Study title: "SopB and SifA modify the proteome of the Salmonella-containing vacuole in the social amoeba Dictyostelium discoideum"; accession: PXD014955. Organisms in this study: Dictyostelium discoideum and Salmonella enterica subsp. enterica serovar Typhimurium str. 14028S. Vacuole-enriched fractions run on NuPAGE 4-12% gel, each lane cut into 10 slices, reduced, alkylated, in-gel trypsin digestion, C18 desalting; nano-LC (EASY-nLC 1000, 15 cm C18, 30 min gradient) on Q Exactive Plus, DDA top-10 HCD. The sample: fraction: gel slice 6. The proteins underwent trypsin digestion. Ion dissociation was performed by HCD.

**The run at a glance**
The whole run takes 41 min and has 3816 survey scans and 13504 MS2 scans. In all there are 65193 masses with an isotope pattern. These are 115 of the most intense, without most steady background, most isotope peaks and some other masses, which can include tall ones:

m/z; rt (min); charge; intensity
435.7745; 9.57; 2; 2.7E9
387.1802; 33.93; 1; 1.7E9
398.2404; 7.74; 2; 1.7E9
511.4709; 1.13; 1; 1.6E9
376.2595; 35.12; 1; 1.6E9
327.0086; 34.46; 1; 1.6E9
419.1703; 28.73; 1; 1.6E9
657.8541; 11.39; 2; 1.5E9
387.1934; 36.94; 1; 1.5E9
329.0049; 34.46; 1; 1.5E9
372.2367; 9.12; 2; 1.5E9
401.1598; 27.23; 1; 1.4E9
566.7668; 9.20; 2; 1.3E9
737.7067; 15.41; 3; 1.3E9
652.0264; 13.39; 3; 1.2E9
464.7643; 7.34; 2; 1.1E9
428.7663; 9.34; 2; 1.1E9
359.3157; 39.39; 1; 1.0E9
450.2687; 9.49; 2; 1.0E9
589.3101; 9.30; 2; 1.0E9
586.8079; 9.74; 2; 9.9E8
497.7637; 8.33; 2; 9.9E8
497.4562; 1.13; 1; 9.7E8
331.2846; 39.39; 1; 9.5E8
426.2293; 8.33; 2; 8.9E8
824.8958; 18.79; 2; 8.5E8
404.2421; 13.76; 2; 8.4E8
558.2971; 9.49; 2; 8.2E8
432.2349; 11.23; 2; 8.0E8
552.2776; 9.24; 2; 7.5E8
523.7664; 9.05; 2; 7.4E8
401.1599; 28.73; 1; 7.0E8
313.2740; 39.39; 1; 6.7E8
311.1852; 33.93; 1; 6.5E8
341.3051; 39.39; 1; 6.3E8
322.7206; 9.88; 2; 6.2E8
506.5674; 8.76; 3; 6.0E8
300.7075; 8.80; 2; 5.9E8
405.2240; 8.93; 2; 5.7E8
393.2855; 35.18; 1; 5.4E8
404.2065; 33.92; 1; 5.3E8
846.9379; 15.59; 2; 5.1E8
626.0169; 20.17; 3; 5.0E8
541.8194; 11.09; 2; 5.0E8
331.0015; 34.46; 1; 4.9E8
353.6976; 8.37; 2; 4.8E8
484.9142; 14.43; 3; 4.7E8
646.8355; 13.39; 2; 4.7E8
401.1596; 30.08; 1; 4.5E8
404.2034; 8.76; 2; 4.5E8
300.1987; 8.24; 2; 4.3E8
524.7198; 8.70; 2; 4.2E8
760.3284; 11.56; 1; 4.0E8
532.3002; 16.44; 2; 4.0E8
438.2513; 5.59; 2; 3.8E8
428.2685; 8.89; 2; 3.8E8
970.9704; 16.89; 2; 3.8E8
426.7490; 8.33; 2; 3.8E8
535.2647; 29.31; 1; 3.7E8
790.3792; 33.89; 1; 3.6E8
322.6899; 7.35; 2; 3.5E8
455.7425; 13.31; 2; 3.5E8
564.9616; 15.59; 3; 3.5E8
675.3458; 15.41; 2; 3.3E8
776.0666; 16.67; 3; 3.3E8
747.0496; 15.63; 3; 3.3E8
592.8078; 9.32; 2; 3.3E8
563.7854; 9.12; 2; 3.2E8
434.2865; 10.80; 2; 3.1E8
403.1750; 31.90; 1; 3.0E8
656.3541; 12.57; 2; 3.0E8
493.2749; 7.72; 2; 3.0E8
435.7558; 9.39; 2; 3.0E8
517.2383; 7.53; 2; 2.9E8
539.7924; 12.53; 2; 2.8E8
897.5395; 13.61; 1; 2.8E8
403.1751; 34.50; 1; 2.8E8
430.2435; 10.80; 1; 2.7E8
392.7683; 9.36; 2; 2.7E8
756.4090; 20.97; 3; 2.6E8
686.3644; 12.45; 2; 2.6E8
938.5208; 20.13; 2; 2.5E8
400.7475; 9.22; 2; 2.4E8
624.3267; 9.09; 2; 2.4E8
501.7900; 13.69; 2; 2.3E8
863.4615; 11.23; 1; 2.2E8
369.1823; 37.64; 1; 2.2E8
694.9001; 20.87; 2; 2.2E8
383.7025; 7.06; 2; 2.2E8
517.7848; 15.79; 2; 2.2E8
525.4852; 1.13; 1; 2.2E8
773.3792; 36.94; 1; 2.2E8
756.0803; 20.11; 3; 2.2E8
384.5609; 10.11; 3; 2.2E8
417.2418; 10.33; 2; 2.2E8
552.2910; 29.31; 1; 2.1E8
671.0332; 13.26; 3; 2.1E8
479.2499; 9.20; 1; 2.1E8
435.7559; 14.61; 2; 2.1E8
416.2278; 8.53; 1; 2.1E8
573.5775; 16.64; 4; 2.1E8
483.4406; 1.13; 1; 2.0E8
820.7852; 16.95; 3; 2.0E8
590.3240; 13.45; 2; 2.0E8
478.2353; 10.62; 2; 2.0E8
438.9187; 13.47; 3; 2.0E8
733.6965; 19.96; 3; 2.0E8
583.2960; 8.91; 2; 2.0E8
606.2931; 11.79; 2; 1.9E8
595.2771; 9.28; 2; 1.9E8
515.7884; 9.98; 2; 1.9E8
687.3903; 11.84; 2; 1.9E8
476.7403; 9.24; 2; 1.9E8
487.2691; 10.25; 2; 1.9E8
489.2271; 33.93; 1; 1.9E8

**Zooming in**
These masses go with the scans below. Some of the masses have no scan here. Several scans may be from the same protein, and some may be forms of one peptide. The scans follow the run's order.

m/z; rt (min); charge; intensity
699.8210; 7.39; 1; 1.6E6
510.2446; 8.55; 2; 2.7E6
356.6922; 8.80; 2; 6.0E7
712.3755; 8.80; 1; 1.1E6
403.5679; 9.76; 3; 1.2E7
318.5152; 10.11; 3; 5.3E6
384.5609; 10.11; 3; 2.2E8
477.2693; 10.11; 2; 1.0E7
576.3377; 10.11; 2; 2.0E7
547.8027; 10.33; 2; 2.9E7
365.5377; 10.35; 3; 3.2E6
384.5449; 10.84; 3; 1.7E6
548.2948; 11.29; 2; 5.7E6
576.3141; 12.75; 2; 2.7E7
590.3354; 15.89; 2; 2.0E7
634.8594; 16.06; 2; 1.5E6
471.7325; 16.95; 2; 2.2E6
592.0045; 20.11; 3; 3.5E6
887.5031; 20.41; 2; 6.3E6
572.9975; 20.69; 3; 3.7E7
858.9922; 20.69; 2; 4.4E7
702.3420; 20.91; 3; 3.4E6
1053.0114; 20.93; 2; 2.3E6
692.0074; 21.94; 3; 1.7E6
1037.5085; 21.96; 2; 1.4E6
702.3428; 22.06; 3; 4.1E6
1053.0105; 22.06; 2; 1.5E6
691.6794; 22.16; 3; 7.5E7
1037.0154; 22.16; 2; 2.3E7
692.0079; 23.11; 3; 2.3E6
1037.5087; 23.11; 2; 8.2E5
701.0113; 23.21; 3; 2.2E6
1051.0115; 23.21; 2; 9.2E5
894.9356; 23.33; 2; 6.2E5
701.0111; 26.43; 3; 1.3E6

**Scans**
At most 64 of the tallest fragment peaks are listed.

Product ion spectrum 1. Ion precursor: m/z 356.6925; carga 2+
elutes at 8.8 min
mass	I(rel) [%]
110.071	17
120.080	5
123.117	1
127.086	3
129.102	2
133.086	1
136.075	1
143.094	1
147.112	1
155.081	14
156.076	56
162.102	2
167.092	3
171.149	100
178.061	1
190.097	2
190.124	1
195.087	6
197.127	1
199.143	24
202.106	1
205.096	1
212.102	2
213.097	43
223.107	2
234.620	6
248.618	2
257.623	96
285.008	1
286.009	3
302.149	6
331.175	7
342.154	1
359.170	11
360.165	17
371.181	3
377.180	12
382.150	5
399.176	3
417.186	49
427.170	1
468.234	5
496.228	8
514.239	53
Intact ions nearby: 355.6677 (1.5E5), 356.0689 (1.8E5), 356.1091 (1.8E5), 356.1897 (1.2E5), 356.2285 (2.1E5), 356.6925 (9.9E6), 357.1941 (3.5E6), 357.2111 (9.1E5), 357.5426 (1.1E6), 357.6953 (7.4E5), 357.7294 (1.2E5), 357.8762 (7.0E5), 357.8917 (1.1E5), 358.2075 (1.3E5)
Peak annotations:
mz,ion
156.076,y1
213.097,y2
360.165,y3
417.186,y4
514.239,y5
257.623,y5 2+
199.143,b2
195.087,y2-H2O
342.154,y3-H2O
399.176,y4-H2O
171.149,a2
127.086,internal-PG-CO
155.081,internal-PG
197.127,internal-VP
205.096,internal-GF
302.149,internal-PGF
359.170,internal-PGFG
110.071,imm(H)
120.080,imm(F)
Best hit: VVPGFGH
Confidence: 99%

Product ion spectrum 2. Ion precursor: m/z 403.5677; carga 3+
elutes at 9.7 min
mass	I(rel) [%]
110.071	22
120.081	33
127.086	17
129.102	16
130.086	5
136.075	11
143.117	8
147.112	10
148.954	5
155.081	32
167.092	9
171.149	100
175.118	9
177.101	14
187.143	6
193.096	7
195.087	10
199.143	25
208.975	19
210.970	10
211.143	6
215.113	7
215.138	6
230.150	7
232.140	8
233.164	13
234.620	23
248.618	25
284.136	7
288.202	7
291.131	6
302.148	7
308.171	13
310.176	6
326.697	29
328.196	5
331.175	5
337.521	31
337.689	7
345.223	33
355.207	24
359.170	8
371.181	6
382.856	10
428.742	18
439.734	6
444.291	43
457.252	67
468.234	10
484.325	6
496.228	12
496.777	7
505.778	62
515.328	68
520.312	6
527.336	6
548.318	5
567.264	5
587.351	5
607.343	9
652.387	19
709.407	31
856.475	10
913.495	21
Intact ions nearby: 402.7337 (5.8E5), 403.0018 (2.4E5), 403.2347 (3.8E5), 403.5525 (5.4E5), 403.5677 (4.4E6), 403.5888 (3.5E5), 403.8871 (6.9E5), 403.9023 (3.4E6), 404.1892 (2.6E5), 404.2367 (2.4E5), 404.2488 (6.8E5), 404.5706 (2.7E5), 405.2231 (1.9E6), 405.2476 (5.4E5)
Peak annotations: no ion series assigned
Best hit: unassigned

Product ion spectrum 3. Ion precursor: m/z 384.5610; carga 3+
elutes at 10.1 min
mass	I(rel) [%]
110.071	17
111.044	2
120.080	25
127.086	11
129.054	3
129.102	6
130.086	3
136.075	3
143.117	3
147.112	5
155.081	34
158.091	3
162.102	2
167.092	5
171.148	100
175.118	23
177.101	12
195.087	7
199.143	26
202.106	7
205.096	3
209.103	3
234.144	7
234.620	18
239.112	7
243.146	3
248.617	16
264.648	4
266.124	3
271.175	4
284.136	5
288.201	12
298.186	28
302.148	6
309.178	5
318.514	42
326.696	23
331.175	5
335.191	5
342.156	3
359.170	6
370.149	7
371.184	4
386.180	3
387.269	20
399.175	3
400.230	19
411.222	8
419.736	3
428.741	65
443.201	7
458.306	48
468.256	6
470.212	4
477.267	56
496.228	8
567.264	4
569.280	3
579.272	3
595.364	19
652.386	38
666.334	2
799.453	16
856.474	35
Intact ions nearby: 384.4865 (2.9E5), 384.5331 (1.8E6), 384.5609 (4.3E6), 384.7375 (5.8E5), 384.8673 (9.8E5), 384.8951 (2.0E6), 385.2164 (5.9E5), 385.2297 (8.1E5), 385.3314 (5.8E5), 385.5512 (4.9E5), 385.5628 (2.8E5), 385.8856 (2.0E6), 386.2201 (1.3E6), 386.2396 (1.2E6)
Against scan 1, this peptide measures about 439.29 Da heavier. Recurring here: scan 1's b2. Moved by the same mass, divided by the ion's charge: scan 1's y1 to 595.364 (y5 here), y2 to 652.386 (y6 here), y3 to 799.453 (y7 here), y4 to 856.474 (y8 here), y5 2+ to 477.267 (y9 2+ here).
Peak annotations:
mz,ion
175.118,y1
288.201,y2
387.269,y3
458.306,y4
595.364,y5
298.186,y5 2+
652.386,y6
326.696,y6 2+
799.453,y7
400.230,y7 2+
856.474,y8
428.741,y8 2+
477.267,y9 2+
318.514,y9 3+
199.143,b2
158.091,y1-NH3
271.175,y2-NH3
171.148,a2
127.086,internal-PG-CO
155.081,internal-PG
167.092,internal-GH-CO
177.101,internal-GF-CO
195.087,internal-GH
205.096,internal-GF
209.103,internal-HA
266.124,internal-GHA
302.148,internal-PGF
342.156,internal-FGH
359.170,internal-PGFG
399.175,internal-GFGH
496.228,internal-PGFGH
567.264,internal-PGFGHA
110.071,imm(H)
120.080,imm(F)
Best hit: VVPGFGHAVLR
Confidence: 99%

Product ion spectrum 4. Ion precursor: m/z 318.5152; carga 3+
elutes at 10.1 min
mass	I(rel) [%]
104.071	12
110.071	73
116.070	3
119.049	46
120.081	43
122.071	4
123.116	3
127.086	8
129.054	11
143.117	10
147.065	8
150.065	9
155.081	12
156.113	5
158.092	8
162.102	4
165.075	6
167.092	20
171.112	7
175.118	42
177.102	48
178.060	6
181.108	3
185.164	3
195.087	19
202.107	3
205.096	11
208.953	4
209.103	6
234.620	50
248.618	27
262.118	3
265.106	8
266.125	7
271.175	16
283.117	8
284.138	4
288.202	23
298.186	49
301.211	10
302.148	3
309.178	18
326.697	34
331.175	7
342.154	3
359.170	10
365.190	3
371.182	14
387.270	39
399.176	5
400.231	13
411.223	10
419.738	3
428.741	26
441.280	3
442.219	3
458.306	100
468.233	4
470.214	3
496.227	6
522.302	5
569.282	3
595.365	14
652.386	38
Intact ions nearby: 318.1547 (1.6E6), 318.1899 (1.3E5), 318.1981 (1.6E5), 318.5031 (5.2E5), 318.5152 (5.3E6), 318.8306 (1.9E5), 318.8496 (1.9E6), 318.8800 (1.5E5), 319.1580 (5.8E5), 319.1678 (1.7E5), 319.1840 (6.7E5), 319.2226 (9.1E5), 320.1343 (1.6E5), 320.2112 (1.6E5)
Against scan 3, the neutral mass is about 198.14 Da lighter. The two peak together, so the shorter may have broken off the longer in the ion source. Shared peaks include that scan's y3, y4, y5, y5 2+, y6, y6 2+, y7 2+ and y8 2+.
Peak annotations:
mz,ion
175.118,y1
288.202,y2
387.270,y3
458.306,y4
595.365,y5
298.186,y5 2+
652.386,y6
326.697,y6 2+
400.231,y7 2+
428.741,y8 2+
155.081,b2
302.148,b3
359.170,b4
496.227,b5
248.618,b5 2+
284.138,b6 2+
158.092,y1-NH3
271.175,y2-NH3
441.280,y4-NH3
127.086,a2
331.175,a4
468.233,a5
143.117,internal-AV-CO
167.092,internal-GH-CO
171.112,internal-AV
177.102,internal-GF-CO
181.108,internal-HA-CO
195.087,internal-GH
205.096,internal-GF
209.103,internal-HA
262.118,internal-GFG
266.125,internal-GHA
342.154,internal-FGH
365.190,internal-GHAV
399.176,internal-GFGH
110.071,imm(H)
120.081,imm(F)
Best hit: PGFGHAVLR
Confidence: 99%

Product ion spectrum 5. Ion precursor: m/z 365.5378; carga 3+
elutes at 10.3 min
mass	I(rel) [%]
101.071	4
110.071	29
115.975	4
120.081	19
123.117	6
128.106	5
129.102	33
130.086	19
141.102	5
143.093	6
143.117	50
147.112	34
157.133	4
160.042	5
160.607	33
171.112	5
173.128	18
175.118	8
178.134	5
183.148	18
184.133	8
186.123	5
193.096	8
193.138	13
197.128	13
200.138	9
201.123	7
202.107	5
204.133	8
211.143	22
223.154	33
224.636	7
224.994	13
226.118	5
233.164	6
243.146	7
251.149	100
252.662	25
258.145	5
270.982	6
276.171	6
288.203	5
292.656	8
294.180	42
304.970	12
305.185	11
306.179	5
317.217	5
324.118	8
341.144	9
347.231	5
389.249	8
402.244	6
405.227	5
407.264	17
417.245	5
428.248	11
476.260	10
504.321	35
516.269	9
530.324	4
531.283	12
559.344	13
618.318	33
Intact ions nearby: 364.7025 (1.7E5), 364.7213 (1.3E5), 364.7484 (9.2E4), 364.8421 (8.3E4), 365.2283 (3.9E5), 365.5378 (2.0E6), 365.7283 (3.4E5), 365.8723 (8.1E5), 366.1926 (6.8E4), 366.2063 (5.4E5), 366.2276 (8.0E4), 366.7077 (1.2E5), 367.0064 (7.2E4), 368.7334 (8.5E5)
Peak annotations:
mz,ion
147.112,y1
294.180,y2
407.264,y3
204.133,y3 2+
504.321,y4
252.662,y4 2+
251.149,b2
476.260,b4
129.102,y1-H2O
130.086,y1-NH3
276.171,y2-H2O
223.154,a2
183.148,internal-LP-CO
211.143,internal-LP
226.118,internal-PQ
341.144,internal-PQD
101.071,imm(Q)
110.071,imm(H)
120.081,imm(F)
Best hit: HLPQDPLFK
Confidence: 99%

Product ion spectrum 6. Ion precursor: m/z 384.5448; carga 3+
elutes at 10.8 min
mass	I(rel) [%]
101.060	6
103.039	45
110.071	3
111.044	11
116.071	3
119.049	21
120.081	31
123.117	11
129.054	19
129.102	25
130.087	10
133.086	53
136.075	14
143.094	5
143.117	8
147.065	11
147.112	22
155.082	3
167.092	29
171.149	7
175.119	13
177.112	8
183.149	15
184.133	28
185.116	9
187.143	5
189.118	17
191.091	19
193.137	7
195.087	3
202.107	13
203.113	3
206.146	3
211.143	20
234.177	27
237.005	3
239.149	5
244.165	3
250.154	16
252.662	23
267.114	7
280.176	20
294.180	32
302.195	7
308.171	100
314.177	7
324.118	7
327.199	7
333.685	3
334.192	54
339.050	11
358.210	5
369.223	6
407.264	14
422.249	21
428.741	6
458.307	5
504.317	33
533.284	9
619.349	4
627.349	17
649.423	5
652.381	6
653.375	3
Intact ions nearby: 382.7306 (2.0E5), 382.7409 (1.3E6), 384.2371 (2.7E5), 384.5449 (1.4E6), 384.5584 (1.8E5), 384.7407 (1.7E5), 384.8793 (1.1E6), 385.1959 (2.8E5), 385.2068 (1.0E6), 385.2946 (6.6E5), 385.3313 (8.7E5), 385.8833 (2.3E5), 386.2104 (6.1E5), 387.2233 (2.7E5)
Compared with scan 5, the neutral mass is about 57.02 Da heavier. Shared peaks include scan 5's y1, y2, y3, y4 and y4 2+. Moved by the same mass: scan 5's b2 to 308.171, b4 to 533.284.
Peak annotations:
mz,ion
147.112,y1
294.180,y2
407.264,y3
504.317,y4
252.662,y4 2+
619.349,y5
195.087,b1
308.171,b2
203.113,b3 2+
533.284,b4
129.102,y1-H2O
130.087,y1-NH3
167.092,a1
280.176,a2
358.210,internal-PLF
110.071,imm(H)
120.081,imm(F)
Best hit: [Carbamidomethyl]-HLPQDPLFK
Confidence: 60%
Competing matches: H[Carbamidomethyl]LPQDPLFK 30%
Same sequence; the site is what is uncertain.

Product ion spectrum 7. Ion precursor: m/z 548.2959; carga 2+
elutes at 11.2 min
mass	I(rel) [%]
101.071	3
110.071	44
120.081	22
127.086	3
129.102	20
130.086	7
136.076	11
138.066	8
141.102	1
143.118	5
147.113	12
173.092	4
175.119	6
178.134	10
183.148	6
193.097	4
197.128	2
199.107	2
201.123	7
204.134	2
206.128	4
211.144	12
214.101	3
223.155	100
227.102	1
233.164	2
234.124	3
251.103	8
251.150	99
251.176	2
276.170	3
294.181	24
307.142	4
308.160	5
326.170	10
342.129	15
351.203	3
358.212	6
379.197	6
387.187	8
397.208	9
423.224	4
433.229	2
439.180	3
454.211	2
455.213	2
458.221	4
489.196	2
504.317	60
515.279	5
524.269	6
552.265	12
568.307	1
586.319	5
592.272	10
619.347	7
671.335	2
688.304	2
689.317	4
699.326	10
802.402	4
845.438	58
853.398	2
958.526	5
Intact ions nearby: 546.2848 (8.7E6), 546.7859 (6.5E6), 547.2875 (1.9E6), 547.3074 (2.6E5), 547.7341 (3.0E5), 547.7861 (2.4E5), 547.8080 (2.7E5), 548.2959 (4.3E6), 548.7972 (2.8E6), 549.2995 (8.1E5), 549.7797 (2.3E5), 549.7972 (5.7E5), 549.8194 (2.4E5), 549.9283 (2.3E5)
Against scan 5, this peptide measures about 0.99 Da heavier. The peaks in common include scan 5's b2, y1, y2 and y4.
Peak annotations:
mz,ion
147.113,y1
294.181,y2
504.317,y4
619.347,y5
845.438,y7
423.224,y7 2+
958.526,y8
251.150,b2
592.272,b5
689.317,b6
802.402,b7
129.102,y1-H2O
130.086,y1-NH3
276.170,y2-H2O
223.155,a2
183.148,internal-LP-CO
199.107,internal-PQ[Deamidated]-CO
211.144,internal-LP
227.102,internal-PQ[Deamidated]
326.170,internal-DPL
342.129,internal-PQ[Deamidated]D
358.212,internal-PLF
439.180,internal-PQ[Deamidated]DP
455.213,internal-LPQ[Deamidated]D
552.265,internal-PQ[Deamidated]DPL
110.071,imm(H)
120.081,imm(F)
Best hit: HLPQ[Deamidated]DPLFK
Confidence: 98%

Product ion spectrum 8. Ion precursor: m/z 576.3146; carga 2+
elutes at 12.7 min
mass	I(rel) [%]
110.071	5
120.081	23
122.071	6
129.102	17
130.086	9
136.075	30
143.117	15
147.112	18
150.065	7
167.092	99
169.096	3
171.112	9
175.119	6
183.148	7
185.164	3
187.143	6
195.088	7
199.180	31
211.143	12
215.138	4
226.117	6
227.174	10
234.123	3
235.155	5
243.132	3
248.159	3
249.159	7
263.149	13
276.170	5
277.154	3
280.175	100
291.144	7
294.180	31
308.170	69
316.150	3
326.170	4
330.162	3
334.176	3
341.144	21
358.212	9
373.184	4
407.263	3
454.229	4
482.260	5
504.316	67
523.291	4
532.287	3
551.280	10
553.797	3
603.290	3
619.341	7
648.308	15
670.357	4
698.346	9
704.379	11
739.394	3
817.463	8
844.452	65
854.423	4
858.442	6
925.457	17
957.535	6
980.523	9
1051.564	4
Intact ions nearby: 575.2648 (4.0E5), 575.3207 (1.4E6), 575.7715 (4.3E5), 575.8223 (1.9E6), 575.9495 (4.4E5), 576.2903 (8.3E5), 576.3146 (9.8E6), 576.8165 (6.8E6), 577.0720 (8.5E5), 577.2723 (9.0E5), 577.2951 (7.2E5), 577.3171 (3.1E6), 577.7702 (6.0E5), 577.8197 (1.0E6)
Peak annotations:
mz,ion
147.112,y1
294.180,y2
407.263,y3
504.316,y4
619.341,y5
844.452,y7
957.535,y8
308.170,b2
648.308,b5
373.184,b6 2+
858.442,b7
129.102,y1-H2O
130.086,y1-NH3
276.170,y2-H2O
277.154,y2-NH3
167.092,a1
280.175,a2
183.148,internal-LP-CO
211.143,internal-LP
226.117,internal-PQ
326.170,internal-DPL
341.144,internal-PQD
358.212,internal-PLF
454.229,internal-LPQD
551.280,internal-PQDPL
698.346,internal-PQDPLF
110.071,imm(H)
120.081,imm(F)
Best hit: H[Carbamidomethyl]LPQDPLFK
Confidence: 45%
Competing matches: [Carbamidomethyl]-HLPQDPLFK 45%
Same sequence; the site is what is uncertain.

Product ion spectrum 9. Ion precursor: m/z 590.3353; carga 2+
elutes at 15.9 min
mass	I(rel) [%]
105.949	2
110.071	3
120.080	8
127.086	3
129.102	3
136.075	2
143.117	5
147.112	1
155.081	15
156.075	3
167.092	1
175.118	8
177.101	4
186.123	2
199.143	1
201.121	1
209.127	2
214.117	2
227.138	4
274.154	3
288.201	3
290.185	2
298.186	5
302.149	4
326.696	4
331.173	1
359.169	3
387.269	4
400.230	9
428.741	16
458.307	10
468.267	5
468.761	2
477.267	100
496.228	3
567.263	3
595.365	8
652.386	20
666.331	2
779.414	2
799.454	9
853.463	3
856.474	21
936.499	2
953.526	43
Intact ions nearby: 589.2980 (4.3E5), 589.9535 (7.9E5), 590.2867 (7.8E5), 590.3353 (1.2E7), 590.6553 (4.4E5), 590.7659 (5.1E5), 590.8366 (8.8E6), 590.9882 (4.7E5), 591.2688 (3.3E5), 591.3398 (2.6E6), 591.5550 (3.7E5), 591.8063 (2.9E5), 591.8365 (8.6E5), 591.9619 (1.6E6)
Against scan 3, this peptide measures about 27.99 Da heavier. Shared peaks include scan 3's y5 2+, y6, y6 2+, y7, y7 2+, y8, y8 2+ and y9 2+. Shifted by that mass: that scan's b2 to 227.138.
Peak annotations:
mz,ion
175.118,y1
288.201,y2
387.269,y3
458.307,y4
595.365,y5
298.186,y5 2+
652.386,y6
326.696,y6 2+
799.454,y7
400.230,y7 2+
856.474,y8
428.741,y8 2+
953.526,y9
477.267,y9 2+
227.138,b2
936.499,y9-NH3
209.127,b2-H2O
199.143,a2
127.086,internal-PG-CO
155.081,internal-PG
302.149,internal-PGF
359.169,internal-PGFG
496.228,internal-PGFGH
567.263,internal-PGFGHA
110.071,imm(H)
120.080,imm(F)
Best hit: [Formyl]-VVPGFGHAVLR
Confidence: 85%
Competing matches: none of these 15%

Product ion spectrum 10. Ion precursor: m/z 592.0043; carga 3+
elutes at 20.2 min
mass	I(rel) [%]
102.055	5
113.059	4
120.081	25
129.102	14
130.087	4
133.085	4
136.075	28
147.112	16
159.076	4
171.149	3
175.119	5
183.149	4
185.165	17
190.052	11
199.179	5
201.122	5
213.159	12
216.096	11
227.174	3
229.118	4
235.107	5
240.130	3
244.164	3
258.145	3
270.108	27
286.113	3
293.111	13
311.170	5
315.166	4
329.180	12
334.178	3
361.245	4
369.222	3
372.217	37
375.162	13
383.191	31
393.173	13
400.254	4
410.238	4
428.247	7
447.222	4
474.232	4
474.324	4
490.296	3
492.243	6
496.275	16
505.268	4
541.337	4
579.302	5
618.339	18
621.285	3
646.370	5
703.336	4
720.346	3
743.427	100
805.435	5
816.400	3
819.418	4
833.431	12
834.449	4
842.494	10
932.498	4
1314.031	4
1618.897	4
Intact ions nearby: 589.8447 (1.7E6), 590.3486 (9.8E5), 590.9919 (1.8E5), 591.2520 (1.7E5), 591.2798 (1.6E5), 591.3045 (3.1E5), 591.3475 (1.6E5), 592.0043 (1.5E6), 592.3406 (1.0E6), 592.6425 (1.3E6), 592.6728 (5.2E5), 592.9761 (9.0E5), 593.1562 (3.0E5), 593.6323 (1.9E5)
Peak annotations:
mz,ion
147.112,y1
361.245,y3
474.324,y4
646.370,y5
743.427,y6
372.217,y6 2+
842.494,y7
213.159,b2
428.247,b4
541.337,b5
833.431,b7
932.498,b8
129.102,y1-H2O
130.087,y1-NH3
410.238,b4-H2O
816.400,b7-NH3
185.165,a2
400.254,a4
199.179,internal-IL-CO
201.122,internal-EV-CO
216.096,internal-SQ
227.174,internal-IL
229.118,internal-EV
270.108,internal-PD[Carbamidomethyl]
293.111,internal-YE
311.170,internal-SQI-H2O
315.166,internal-VSQ
329.180,internal-SQI
383.191,internal-PD[Carbamidomethyl]I
492.243,internal-SQIY
496.275,internal-PD[Carbamidomethyl]IL
102.055,imm(E)
136.075,imm(Y)
Best hit: LVSQIYEVVPD[Carbamidomethyl]ILTK
Confidence: 90%

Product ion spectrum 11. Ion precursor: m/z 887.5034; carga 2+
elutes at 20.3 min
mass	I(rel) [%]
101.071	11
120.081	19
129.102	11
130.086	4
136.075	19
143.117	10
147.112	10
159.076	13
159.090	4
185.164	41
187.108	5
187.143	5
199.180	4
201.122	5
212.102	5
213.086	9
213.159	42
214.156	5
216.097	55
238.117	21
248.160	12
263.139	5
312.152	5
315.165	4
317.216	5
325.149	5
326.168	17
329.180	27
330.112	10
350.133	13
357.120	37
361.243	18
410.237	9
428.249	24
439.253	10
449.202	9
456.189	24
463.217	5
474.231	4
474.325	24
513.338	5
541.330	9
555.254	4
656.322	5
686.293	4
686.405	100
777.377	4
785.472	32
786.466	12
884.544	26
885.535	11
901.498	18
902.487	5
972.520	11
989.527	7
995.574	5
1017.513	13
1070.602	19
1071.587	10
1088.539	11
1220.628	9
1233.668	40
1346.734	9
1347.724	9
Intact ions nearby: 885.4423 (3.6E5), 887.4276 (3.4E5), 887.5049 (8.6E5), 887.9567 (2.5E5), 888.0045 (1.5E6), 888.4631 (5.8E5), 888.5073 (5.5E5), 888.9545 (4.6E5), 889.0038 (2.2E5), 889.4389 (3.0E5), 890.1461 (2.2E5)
Same neutral mass as scan 10, in a different charge state and at about the same time. A modification may sit on another residue here, which would move the fragments between the two sites. Recurring here: that scan's b2, b4, b5, y1, y3 and y4.
Peak annotations:
mz,ion
147.112,y1
248.160,y2
361.243,y3
474.325,y4
686.405,y6
785.472,y7
884.544,y8
1070.602,y9
1233.668,y10
213.159,b2
428.249,b4
541.330,b5
989.527,b8
129.102,y1-H2O
130.086,y1-NH3
410.237,b4-H2O
185.164,a2
513.338,a5
187.108,internal-VS
213.086,internal-PD
216.097,internal-SQ
312.152,internal-VPD
315.165,internal-VSQ
326.168,internal-PDI
329.180,internal-SQI
350.133,internal-YE[Carbamidomethyl]
439.253,internal-PDIL
449.202,internal-YE[Carbamidomethyl]V
463.217,internal-IYE[Carbamidomethyl]
101.071,imm(Q)
136.075,imm(Y)
Best hit: LVSQIYE[Carbamidomethyl]VVPDILTK
Confidence: 75%
Competing matches: none of these 25%

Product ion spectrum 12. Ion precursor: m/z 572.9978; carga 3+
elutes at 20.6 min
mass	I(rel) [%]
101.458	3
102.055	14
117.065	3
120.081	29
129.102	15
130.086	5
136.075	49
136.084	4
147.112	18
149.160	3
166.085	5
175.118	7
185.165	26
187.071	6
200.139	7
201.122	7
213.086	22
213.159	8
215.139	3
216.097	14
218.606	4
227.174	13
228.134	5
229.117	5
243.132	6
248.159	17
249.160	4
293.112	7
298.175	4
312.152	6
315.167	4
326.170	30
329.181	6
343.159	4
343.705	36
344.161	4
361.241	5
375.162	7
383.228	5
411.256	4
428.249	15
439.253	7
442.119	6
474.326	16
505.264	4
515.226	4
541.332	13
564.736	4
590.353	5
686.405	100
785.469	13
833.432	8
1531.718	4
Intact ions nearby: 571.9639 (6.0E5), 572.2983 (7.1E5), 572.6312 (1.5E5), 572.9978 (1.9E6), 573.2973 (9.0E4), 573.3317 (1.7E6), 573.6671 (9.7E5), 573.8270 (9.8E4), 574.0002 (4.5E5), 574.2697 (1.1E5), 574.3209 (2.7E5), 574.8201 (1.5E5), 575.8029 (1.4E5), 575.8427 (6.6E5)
Relative to scan 10, this peptide measures about 57.02 Da lighter. The peaks in common include that scan's b2, b4, b5, b7, y1, y3 and y4. Shifted by that mass, divided by the ion's charge: scan 10's y6 to 686.405, y6 2+ to 343.705, y7 to 785.469.
Peak annotations:
mz,ion
147.112,y1
248.159,y2
361.241,y3
474.326,y4
686.405,y6
343.705,y6 2+
785.469,y7
213.159,b2
428.249,b4
541.332,b5
833.432,b7
129.102,y1-H2O
130.086,y1-NH3
185.165,a2
201.122,internal-EV-CO
213.086,internal-PD
215.139,internal-LT
216.097,internal-SQ
227.174,internal-IL
229.117,internal-EV
293.112,internal-YE
312.152,internal-VPD
315.167,internal-VSQ
326.170,internal-PDI
329.181,internal-SQI
439.253,internal-PDIL
505.264,internal-IYEV
102.055,imm(E)
136.075,imm(Y)
Best hit: LVSQIYEVVPDILTK
Confidence: 99%

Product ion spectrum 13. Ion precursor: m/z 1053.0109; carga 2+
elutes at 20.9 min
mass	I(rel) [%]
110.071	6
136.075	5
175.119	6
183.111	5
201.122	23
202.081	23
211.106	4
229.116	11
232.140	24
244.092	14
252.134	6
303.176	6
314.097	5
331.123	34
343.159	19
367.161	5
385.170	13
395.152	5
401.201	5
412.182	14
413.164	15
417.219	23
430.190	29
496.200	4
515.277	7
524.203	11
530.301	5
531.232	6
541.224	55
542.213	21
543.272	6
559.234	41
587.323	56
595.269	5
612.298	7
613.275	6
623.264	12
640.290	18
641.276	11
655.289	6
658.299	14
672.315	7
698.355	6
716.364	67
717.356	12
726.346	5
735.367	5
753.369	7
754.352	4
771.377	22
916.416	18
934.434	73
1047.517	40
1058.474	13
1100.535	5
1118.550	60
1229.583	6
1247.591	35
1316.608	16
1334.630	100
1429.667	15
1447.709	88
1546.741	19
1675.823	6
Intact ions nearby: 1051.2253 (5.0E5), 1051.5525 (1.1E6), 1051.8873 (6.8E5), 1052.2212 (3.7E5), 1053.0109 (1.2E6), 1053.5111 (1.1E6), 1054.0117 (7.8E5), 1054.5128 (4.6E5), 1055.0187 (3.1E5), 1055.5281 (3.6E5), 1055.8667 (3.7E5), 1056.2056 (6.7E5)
Peak annotations:
mz,ion
175.119,y1
232.140,y2
303.176,y3
417.219,y4
530.301,y5
587.323,y6
716.364,y7
934.434,y8
1047.517,y9
1118.550,y10
1247.591,y11
1334.630,y12
1447.709,y13
1675.823,y15
229.116,b2
430.190,b4
559.234,b5
658.299,b6
771.377,b7
698.355,y7-H2O
916.416,y8-H2O
1100.535,y10-H2O
1229.583,y11-H2O
1316.608,y12-H2O
211.106,b2-H2O
412.182,b4-H2O
413.164,b4-NH3
541.224,b5-H2O
542.213,b5-NH3
640.290,b6-H2O
641.276,b6-NH3
753.369,b7-H2O
754.352,b7-NH3
201.122,a2
202.081,internal-SN
244.092,internal-NE
331.123,internal-SNE
343.159,internal-NEV
401.201,internal-LSEA
Best hit: EVSNEVLSEAIW[Dioxidation]EGLNAGR
Confidence: 90%

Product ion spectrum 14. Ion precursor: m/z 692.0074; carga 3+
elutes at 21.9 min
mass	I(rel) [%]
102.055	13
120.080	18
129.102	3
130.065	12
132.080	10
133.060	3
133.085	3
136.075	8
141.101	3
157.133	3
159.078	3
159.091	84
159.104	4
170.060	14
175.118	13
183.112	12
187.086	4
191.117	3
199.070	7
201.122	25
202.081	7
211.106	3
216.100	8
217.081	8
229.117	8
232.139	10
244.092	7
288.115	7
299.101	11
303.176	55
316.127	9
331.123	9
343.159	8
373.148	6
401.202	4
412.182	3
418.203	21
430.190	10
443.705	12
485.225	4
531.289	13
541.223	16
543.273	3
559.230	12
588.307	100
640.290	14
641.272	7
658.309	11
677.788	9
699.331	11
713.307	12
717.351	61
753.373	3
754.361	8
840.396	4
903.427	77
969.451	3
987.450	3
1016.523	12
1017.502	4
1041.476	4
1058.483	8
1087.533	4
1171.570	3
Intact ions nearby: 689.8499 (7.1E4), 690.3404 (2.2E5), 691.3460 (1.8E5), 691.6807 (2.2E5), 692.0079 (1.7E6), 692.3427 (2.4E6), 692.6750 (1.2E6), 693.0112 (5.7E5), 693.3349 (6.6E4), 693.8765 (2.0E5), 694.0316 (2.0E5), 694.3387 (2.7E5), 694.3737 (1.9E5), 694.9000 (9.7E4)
Compared with scan 13, the neutral mass is about 31.01 Da lighter. The peaks in common include that scan's b2, b4, b5, b6, y1, y2 and y3. Moved by the same mass: scan 13's y8 to 903.427, y9 to 1016.523, y10 to 1087.533.
Peak annotations:
mz,ion
175.118,y1
232.139,y2
303.176,y3
418.203,y4
531.289,y5
588.307,y6
717.351,y7
903.427,y8
1016.523,y9
1087.533,y10
229.117,b2
430.190,b4
559.230,b5
658.309,b6
987.450,b9
1058.483,b10
1171.570,b11
699.331,y7-H2O
443.705,y8-NH3 2+
211.106,b2-H2O
412.182,b4-H2O
541.223,b5-H2O
640.290,b6-H2O
641.272,b6-NH3
753.373,b7-H2O
754.361,b7-NH3
840.396,b8-H2O
969.451,b9-H2O
1041.476,b10-NH3
102.055,a1
201.122,a2
199.070,internal-SE-H2O
202.081,internal-SN
217.081,internal-SE
244.092,internal-NE
288.115,internal-SEA
316.127,internal-WE
331.123,internal-SNE
343.159,internal-NEV
373.148,internal-WEG
401.202,internal-LSEA
159.091,imm(W)
Best hit: EVSNEVLSEAIWEGLN[Deamidated]AGR
Confidence: 99%

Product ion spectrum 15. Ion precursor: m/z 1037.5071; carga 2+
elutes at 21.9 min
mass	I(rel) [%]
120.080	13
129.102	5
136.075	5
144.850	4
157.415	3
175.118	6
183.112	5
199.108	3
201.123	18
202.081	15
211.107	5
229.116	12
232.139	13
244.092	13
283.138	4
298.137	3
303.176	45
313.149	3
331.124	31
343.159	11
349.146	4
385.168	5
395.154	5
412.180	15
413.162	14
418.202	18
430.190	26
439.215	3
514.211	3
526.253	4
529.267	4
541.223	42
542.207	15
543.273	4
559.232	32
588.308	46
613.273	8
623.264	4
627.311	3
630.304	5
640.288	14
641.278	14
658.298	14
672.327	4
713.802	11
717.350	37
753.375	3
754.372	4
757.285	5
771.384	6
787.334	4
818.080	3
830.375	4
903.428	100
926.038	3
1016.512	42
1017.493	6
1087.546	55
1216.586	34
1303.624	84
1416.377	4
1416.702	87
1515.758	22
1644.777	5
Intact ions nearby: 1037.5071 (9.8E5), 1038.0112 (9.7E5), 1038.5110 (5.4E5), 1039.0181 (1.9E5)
The same neutral mass as scan 14, at another charge and at about the same time. Shared peaks include that scan's y2, y3, y4, y6, y7, y8, y9 and y10.
Peak annotations:
mz,ion
175.118,y1
232.139,y2
303.176,y3
418.202,y4
588.308,y6
717.350,y7
903.428,y8
1016.512,y9
1087.546,y10
1216.586,y11
1303.624,y12
1416.702,y13
1515.758,y14
229.116,b2
430.190,b4
559.232,b5
658.298,b6
771.384,b7
211.107,b2-H2O
298.137,b3-H2O
412.180,b4-H2O
413.162,b4-NH3
541.223,b5-H2O
542.207,b5-NH3
640.288,b6-H2O
641.278,b6-NH3
753.375,b7-H2O
201.123,a2
630.304,a6
202.081,internal-SN
244.092,internal-NE
331.124,internal-SNE
343.159,internal-NEV
Best hit: EVSNEVLSEAIWEGLN[Deamidated]AGR
Confidence: 99%

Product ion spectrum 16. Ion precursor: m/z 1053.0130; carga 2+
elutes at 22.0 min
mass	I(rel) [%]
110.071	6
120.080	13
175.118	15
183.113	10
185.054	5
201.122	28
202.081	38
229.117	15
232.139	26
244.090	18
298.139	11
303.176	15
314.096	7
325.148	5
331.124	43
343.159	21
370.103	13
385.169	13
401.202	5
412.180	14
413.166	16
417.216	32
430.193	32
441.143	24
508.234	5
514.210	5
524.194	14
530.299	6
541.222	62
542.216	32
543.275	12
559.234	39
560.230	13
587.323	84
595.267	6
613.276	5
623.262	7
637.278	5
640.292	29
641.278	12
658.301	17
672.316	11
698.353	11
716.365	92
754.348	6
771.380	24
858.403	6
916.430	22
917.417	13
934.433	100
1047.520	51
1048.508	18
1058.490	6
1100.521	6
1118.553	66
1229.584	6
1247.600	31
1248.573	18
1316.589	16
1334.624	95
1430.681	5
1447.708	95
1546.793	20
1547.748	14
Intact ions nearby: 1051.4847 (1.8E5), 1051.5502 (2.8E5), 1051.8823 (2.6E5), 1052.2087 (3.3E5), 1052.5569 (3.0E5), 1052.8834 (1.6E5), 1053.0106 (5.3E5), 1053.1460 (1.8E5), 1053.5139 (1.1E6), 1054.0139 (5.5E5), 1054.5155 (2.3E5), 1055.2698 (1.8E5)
The same precursor as scan 13. The peaks in common include scan 13's y6, y7, y8, y9, y10, y11, y12 and y13.
Peak annotations:
mz,ion
175.118,y1
232.139,y2
303.176,y3
417.216,y4
530.299,y5
587.323,y6
716.365,y7
934.433,y8
1047.520,y9
1118.553,y10
1247.600,y11
1334.624,y12
1447.708,y13
229.117,b2
430.193,b4
559.234,b5
658.301,b6
771.380,b7
1058.490,b10
698.353,y7-H2O
916.430,y8-H2O
1229.584,y11-H2O
1430.681,y13-NH3
298.139,b3-H2O
412.180,b4-H2O
413.166,b4-NH3
541.222,b5-H2O
640.292,b6-H2O
641.278,b6-NH3
201.122,a2
202.081,internal-SN
244.090,internal-NE
325.148,internal-NEV-H2O
331.124,internal-SNE
343.159,internal-NEV
401.202,internal-LSEA
Best hit: EVSNEVLSEAIW[Dioxidation]EGLNAGR
Confidence: 90%

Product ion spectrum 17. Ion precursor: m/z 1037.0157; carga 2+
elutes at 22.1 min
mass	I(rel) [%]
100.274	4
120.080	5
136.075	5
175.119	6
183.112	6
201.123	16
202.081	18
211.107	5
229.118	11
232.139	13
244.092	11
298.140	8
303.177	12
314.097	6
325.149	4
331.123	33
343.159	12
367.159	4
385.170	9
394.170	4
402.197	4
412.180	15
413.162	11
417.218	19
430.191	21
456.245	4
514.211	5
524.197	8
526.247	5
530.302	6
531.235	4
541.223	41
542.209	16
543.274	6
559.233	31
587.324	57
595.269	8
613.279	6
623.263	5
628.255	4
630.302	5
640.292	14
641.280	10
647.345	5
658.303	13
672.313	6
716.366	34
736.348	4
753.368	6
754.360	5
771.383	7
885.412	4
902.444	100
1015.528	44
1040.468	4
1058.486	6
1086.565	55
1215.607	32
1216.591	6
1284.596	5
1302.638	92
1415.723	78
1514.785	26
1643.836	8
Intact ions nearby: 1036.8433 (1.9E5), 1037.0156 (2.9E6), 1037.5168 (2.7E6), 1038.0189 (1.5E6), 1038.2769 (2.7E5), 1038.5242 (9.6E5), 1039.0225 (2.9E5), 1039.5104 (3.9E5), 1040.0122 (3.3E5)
Relative to scan 15, this peptide measures about 0.98 Da lighter. The peaks in common include scan 15's b2, b4, b5, b6, b7, y1, y2 and y3. Shifted by that mass: scan 15's y4 to 417.218, y6 to 587.324, y7 to 716.366, y8 to 902.444, y9 to 1015.528.
Peak annotations:
mz,ion
175.119,y1
232.139,y2
303.177,y3
417.218,y4
530.302,y5
587.324,y6
716.366,y7
902.444,y8
1015.528,y9
1086.565,y10
1215.607,y11
1302.638,y12
1415.723,y13
1514.785,y14
1643.836,y15
229.118,b2
430.191,b4
559.233,b5
658.303,b6
771.383,b7
1058.486,b10
885.412,y8-NH3
211.107,b2-H2O
298.140,b3-H2O
412.180,b4-H2O
413.162,b4-NH3
541.223,b5-H2O
542.209,b5-NH3
640.292,b6-H2O
641.280,b6-NH3
753.368,b7-H2O
754.360,b7-NH3
201.123,a2
402.197,a4
531.235,a5
202.081,internal-SN
244.092,internal-NE
325.149,internal-NEV-H2O
331.123,internal-SNE
343.159,internal-NEV
456.245,internal-NEVL
Best hit: EVSNEVLSEAIWEGLNAGR
Confidence: 99%

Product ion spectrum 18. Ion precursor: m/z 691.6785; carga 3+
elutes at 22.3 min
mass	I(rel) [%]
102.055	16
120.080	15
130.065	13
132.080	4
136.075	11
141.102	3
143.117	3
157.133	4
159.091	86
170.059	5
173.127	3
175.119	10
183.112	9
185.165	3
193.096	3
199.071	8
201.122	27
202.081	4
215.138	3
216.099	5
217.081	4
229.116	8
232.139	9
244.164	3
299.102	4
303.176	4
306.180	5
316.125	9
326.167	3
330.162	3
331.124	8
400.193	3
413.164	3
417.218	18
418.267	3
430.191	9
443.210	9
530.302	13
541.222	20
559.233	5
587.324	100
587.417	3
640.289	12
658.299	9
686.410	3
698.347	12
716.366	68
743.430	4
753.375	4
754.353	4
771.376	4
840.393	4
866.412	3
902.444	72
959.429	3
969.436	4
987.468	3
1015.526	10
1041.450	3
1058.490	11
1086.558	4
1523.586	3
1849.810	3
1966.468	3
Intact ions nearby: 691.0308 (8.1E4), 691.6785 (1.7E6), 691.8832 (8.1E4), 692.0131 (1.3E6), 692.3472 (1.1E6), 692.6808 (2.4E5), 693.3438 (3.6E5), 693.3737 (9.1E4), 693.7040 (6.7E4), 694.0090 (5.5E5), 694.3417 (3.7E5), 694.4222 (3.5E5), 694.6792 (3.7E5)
Same neutral mass as scan 17, at another charge and at about the same time. Recurring here: scan 17's y3, y4, y5, y6, y7, y8, y9 and y10.
Peak annotations:
mz,ion
175.119,y1
232.139,y2
303.176,y3
417.218,y4
530.302,y5
587.324,y6
716.366,y7
902.444,y8
1015.526,y9
1086.558,y10
229.116,b2
430.191,b4
559.233,b5
658.299,b6
1058.490,b10
400.193,y4-NH3
698.347,y7-H2O
443.210,y8-NH3 2+
413.164,b4-NH3
541.222,b5-H2O
640.289,b6-H2O
753.375,b7-H2O
754.353,b7-NH3
102.055,a1
201.122,a2
199.071,internal-SE-H2O
202.081,internal-SN
217.081,internal-SE
316.125,internal-WE
330.162,internal-LSE
331.124,internal-SNE
159.091,imm(W)
Best hit: EVSNEVLSEAIWEGLNAGR
Confidence: 99%

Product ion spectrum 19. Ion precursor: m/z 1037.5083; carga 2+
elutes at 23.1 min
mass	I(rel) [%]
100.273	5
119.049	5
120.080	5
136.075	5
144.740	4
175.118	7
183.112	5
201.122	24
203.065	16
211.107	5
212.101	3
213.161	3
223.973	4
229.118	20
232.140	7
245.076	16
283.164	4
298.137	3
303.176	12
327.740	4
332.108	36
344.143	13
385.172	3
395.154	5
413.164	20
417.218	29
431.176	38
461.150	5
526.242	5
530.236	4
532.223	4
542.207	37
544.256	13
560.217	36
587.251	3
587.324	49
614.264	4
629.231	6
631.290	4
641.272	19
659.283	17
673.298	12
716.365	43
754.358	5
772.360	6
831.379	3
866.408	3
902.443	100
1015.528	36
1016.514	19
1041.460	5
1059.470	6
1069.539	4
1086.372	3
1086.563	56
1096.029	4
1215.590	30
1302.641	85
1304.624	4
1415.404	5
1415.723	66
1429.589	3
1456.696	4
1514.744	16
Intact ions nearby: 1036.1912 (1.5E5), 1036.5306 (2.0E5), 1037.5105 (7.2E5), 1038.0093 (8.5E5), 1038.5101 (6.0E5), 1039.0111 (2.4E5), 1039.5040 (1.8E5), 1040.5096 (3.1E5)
Same neutral mass as scan 14, at another charge. A modification may sit on another residue here, which would move the fragments between the two sites. The peaks in common include scan 14's b2, y1, y2 and y3.
Peak annotations:
mz,ion
175.118,y1
232.140,y2
303.176,y3
417.218,y4
587.324,y6
716.365,y7
902.443,y8
1015.528,y9
1086.563,y10
1302.641,y12
1415.723,y13
229.118,b2
431.176,b4
560.217,b5
659.283,b6
1059.470,b10
1069.539,y10-NH3
211.107,b2-H2O
298.137,b3-H2O
413.164,b4-H2O
542.207,b5-H2O
641.272,b6-H2O
754.358,b7-H2O
1041.460,b10-H2O
201.122,a2
532.223,a5
631.290,a6
203.065,internal-SN[Deamidated]
213.161,internal-VL
245.076,internal-N[Deamidated]E
332.108,internal-SN[Deamidated]E
344.143,internal-N[Deamidated]EV
Best hit: EVSN[Deamidated]EVLSEAIWEGLNAGR
Confidence: 99%

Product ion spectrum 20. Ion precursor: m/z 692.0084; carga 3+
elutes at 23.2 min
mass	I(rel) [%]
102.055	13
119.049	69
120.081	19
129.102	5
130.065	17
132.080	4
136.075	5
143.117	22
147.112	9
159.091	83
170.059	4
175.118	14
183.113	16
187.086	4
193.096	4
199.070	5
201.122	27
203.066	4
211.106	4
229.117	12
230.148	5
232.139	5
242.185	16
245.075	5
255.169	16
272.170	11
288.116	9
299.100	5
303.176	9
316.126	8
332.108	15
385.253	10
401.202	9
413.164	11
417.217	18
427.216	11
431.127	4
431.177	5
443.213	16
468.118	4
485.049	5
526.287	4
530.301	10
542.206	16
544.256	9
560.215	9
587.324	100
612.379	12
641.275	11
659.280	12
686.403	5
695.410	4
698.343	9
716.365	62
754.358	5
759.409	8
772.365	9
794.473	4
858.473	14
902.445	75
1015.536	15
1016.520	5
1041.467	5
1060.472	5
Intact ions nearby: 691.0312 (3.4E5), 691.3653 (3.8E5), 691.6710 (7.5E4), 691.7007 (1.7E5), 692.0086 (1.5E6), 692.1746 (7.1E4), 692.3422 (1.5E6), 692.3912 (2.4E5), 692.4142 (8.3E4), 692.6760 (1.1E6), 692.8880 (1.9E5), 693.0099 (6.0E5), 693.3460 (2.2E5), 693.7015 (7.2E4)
The same neutral mass as scan 19, in a different charge state and at about the same time. Recurring here: scan 19's y1, y2, y3, y4, y6, y7, y8 and y9.
Peak annotations:
mz,ion
175.118,y1
232.139,y2
303.176,y3
417.217,y4
530.301,y5
587.324,y6
716.365,y7
902.445,y8
1015.536,y9
229.117,b2
431.177,b4
560.215,b5
659.280,b6
772.365,b7
443.213,y8-NH3 2+
211.106,b2-H2O
413.164,b4-H2O
542.206,b5-H2O
641.275,b6-H2O
754.358,b7-H2O
1041.467,b10-H2O
102.055,a1
201.122,a2
203.066,internal-SN[Deamidated]
245.075,internal-N[Deamidated]E
288.116,internal-SEA
316.126,internal-WE
332.108,internal-SN[Deamidated]E
401.202,internal-LSEA
159.091,imm(W)
Best hit: EVSN[Deamidated]EVLSEAIWEGLNAGR
Confidence: 98%

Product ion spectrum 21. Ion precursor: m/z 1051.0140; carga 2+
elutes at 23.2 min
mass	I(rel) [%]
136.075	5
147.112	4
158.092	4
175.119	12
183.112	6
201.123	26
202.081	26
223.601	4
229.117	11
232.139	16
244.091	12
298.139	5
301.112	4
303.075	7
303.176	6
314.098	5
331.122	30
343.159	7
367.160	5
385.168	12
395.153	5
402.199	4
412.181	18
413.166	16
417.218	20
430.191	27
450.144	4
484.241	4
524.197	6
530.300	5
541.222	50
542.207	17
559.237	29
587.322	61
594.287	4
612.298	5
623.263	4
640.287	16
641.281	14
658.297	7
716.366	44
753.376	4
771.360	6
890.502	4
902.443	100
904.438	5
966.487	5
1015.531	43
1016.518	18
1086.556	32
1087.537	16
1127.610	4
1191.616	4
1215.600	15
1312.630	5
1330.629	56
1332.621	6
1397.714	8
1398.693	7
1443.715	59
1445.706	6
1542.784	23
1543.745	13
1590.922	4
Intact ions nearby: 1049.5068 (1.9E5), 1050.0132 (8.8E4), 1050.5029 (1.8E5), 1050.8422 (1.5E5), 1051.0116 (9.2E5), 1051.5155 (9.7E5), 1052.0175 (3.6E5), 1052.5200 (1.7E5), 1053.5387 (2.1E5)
Relative to scan 17, the neutral mass is about 28.00 Da heavier. Shared peaks include that scan's y4, y5, y6, y7, y8, y9, y10 and y11. Shifted by that mass: that scan's y12 to 1330.629, y13 to 1443.715, y14 to 1542.784.
Peak annotations:
mz,ion
175.119,y1
232.139,y2
303.176,y3
417.218,y4
530.300,y5
587.322,y6
716.366,y7
902.443,y8
1015.531,y9
1086.556,y10
1215.600,y11
1330.629,y12
1443.715,y13
1542.784,y14
229.117,b2
430.191,b4
559.237,b5
658.297,b6
158.092,y1-NH3
1312.630,y12-H2O
298.139,b3-H2O
412.181,b4-H2O
413.166,b4-NH3
541.222,b5-H2O
542.207,b5-NH3
640.287,b6-H2O
753.376,b7-H2O
201.123,a2
402.199,a4
202.081,internal-SN
244.091,internal-NE
331.122,internal-SNE
343.159,internal-NEV
Best hit: EVSNEVLS[Formyl]EAIWEGLNAGR
Confidence: 90%

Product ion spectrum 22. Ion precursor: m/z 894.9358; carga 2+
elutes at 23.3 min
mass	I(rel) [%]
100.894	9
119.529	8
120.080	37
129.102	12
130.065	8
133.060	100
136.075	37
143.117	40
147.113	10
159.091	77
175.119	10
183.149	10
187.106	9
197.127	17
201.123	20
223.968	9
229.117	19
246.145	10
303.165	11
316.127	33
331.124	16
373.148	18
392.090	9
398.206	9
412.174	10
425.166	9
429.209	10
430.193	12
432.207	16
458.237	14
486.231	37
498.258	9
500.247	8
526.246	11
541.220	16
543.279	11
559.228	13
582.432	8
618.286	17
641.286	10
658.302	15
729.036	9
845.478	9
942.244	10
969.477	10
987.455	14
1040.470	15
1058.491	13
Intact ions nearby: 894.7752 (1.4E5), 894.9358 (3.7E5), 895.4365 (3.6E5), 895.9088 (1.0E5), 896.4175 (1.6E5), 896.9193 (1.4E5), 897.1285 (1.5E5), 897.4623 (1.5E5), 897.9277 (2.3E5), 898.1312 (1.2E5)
Compared with scan 18, the neutral mass is about 284.16 Da lighter. Recurring here: that scan's b2, b4, b5, b6 and b10. Shifted by that mass: that scan's y4 to 133.060 (y1 here), y5 to 246.145 (y2 here), y6 to 303.165 (y3 here), y7 to 432.207 (y4 here), y8 to 618.286 (y5 here).
Peak annotations:
mz,ion
133.060,y1
246.145,y2
303.165,y3
432.207,y4
618.286,y5
229.117,b2
430.193,b4
559.228,b5
658.302,b6
987.455,b9
1058.491,b10
541.220,b5-H2O
201.123,a2
187.106,internal-VS
316.127,internal-WE
331.124,internal-SNE
373.148,internal-WEG
429.209,internal-IWE
486.231,internal-IWEG
500.247,internal-EAIW
159.091,imm(W)
Best hit: EVSNEVLSEAIWEGLN
Confidence: 99%

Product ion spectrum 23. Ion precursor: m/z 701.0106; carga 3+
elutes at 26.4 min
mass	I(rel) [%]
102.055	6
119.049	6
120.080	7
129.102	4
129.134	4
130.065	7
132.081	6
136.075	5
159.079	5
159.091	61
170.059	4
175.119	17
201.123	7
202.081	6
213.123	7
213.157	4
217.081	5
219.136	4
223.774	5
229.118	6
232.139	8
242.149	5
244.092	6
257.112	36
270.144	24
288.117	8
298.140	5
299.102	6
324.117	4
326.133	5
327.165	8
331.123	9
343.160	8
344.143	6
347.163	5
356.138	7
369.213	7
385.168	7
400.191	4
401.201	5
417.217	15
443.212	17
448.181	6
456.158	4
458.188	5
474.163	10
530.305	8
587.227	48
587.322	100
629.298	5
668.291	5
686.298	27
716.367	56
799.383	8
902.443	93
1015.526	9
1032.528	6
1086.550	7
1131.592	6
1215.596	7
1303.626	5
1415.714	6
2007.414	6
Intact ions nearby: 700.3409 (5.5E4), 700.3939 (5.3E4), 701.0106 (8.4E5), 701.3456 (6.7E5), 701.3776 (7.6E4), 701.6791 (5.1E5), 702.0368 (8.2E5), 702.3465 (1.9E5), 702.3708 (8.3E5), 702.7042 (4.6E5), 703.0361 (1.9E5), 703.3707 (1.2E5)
Same neutral mass as scan 21, in a different charge state, but 3 min later. A modification may sit on another residue here, which would move the fragments between the two sites. Recurring here: scan 21's y4, y5, y6, y7, y8, y9, y10 and y11.
Peak annotations:
mz,ion
175.119,y1
232.139,y2
417.217,y4
530.305,y5
587.322,y6
716.367,y7
902.443,y8
1015.526,y9
1086.550,y10
1215.596,y11
1415.714,y13
257.112,b2
344.143,b3
458.188,b4
587.227,b5
686.298,b6
799.383,b7
400.191,y4-NH3
443.212,y8-NH3 2+
326.133,b3-H2O
668.291,b6-H2O
229.118,a2
201.123,internal-LS
202.081,internal-SN
213.157,internal-VL
217.081,internal-SE
244.092,internal-NE
288.117,internal-SEA
331.123,internal-SNE
343.160,internal-NEV
401.201,internal-LSEA
102.055,imm(E)
159.091,imm(W)
Best hit: [Formyl]-EVSNEVLSEAIWEGLNAGR
Confidence: 80%
Competing matches: EVS[Formyl]NEVLSEAIWEGLNAGR 5%
Same sequence; the site is what is uncertain.

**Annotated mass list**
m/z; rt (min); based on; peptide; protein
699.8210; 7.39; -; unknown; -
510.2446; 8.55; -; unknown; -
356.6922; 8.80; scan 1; VVPGFGH; cs
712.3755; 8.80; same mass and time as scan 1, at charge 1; VVPGFGH; cs
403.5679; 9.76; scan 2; unknown; -
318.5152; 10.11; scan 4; PGFGHAVLR; cs
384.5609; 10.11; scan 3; VVPGFGHAVLR; cs
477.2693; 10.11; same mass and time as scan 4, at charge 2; PGFGHAVLR; cs
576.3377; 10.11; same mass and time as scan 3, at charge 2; VVPGFGHAVLR; cs
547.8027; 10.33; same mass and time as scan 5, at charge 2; HLPQDPLFK; cs
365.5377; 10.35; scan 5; HLPQDPLFK; cs
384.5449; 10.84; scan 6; [Carbamidomethyl]-HLPQDPLFK (site uncertain); cs
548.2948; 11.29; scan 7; HLPQ[Deamidated]DPLFK; cs
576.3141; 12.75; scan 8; H[Carbamidomethyl]LPQDPLFK (site uncertain); cs
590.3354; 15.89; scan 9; [Formyl]-VVPGFGHAVLR; cs
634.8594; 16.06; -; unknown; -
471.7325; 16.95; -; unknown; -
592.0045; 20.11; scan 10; LVSQIYEVVPD[Carbamidomethyl]ILTK; cs
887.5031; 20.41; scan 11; LVSQIYE[Carbamidomethyl]VVPDILTK (uncertain); cs, if the peptide is right
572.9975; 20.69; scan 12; LVSQIYEVVPDILTK; cs
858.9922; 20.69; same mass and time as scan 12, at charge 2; LVSQIYEVVPDILTK; cs
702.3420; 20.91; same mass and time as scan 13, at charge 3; EVSNEVLSEAIW[Dioxidation]EGLNAGR; cs
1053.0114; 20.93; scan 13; EVSNEVLSEAIW[Dioxidation]EGLNAGR; cs
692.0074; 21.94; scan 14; EVSNEVLSEAIWEGLN[Deamidated]AGR; cs
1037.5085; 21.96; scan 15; EVSNEVLSEAIWEGLN[Deamidated]AGR; cs
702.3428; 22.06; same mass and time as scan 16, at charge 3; EVSNEVLSEAIW[Dioxidation]EGLNAGR; cs
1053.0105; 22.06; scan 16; EVSNEVLSEAIW[Dioxidation]EGLNAGR; cs
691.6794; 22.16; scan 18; EVSNEVLSEAIWEGLNAGR; cs
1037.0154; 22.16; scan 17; EVSNEVLSEAIWEGLNAGR; cs
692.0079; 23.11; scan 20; EVSN[Deamidated]EVLSEAIWEGLNAGR; cs
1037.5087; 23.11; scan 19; EVSN[Deamidated]EVLSEAIWEGLNAGR; cs
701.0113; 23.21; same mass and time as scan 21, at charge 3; EVSNEVLS[Formyl]EAIWEGLNAGR; cs
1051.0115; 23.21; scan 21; EVSNEVLS[Formyl]EAIWEGLNAGR; cs
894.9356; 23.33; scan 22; EVSNEVLSEAIWEGLN; cs
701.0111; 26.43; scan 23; [Formyl]-EVSNEVLSEAIWEGLNAGR (site uncertain); cs

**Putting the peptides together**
- Scans 1, 3, 4, 5, 6, 7, 8, 9, 10, 12, 13, 14, 15, 16, 17, 18, 19, 20, 21, 22 and 23: 7 peptides of Citrate synthase, mitochondrial (cs, Q553V1). These scans cover residues 314-343 and 359-382 of its 460 residues. Scan 11 may belong here too.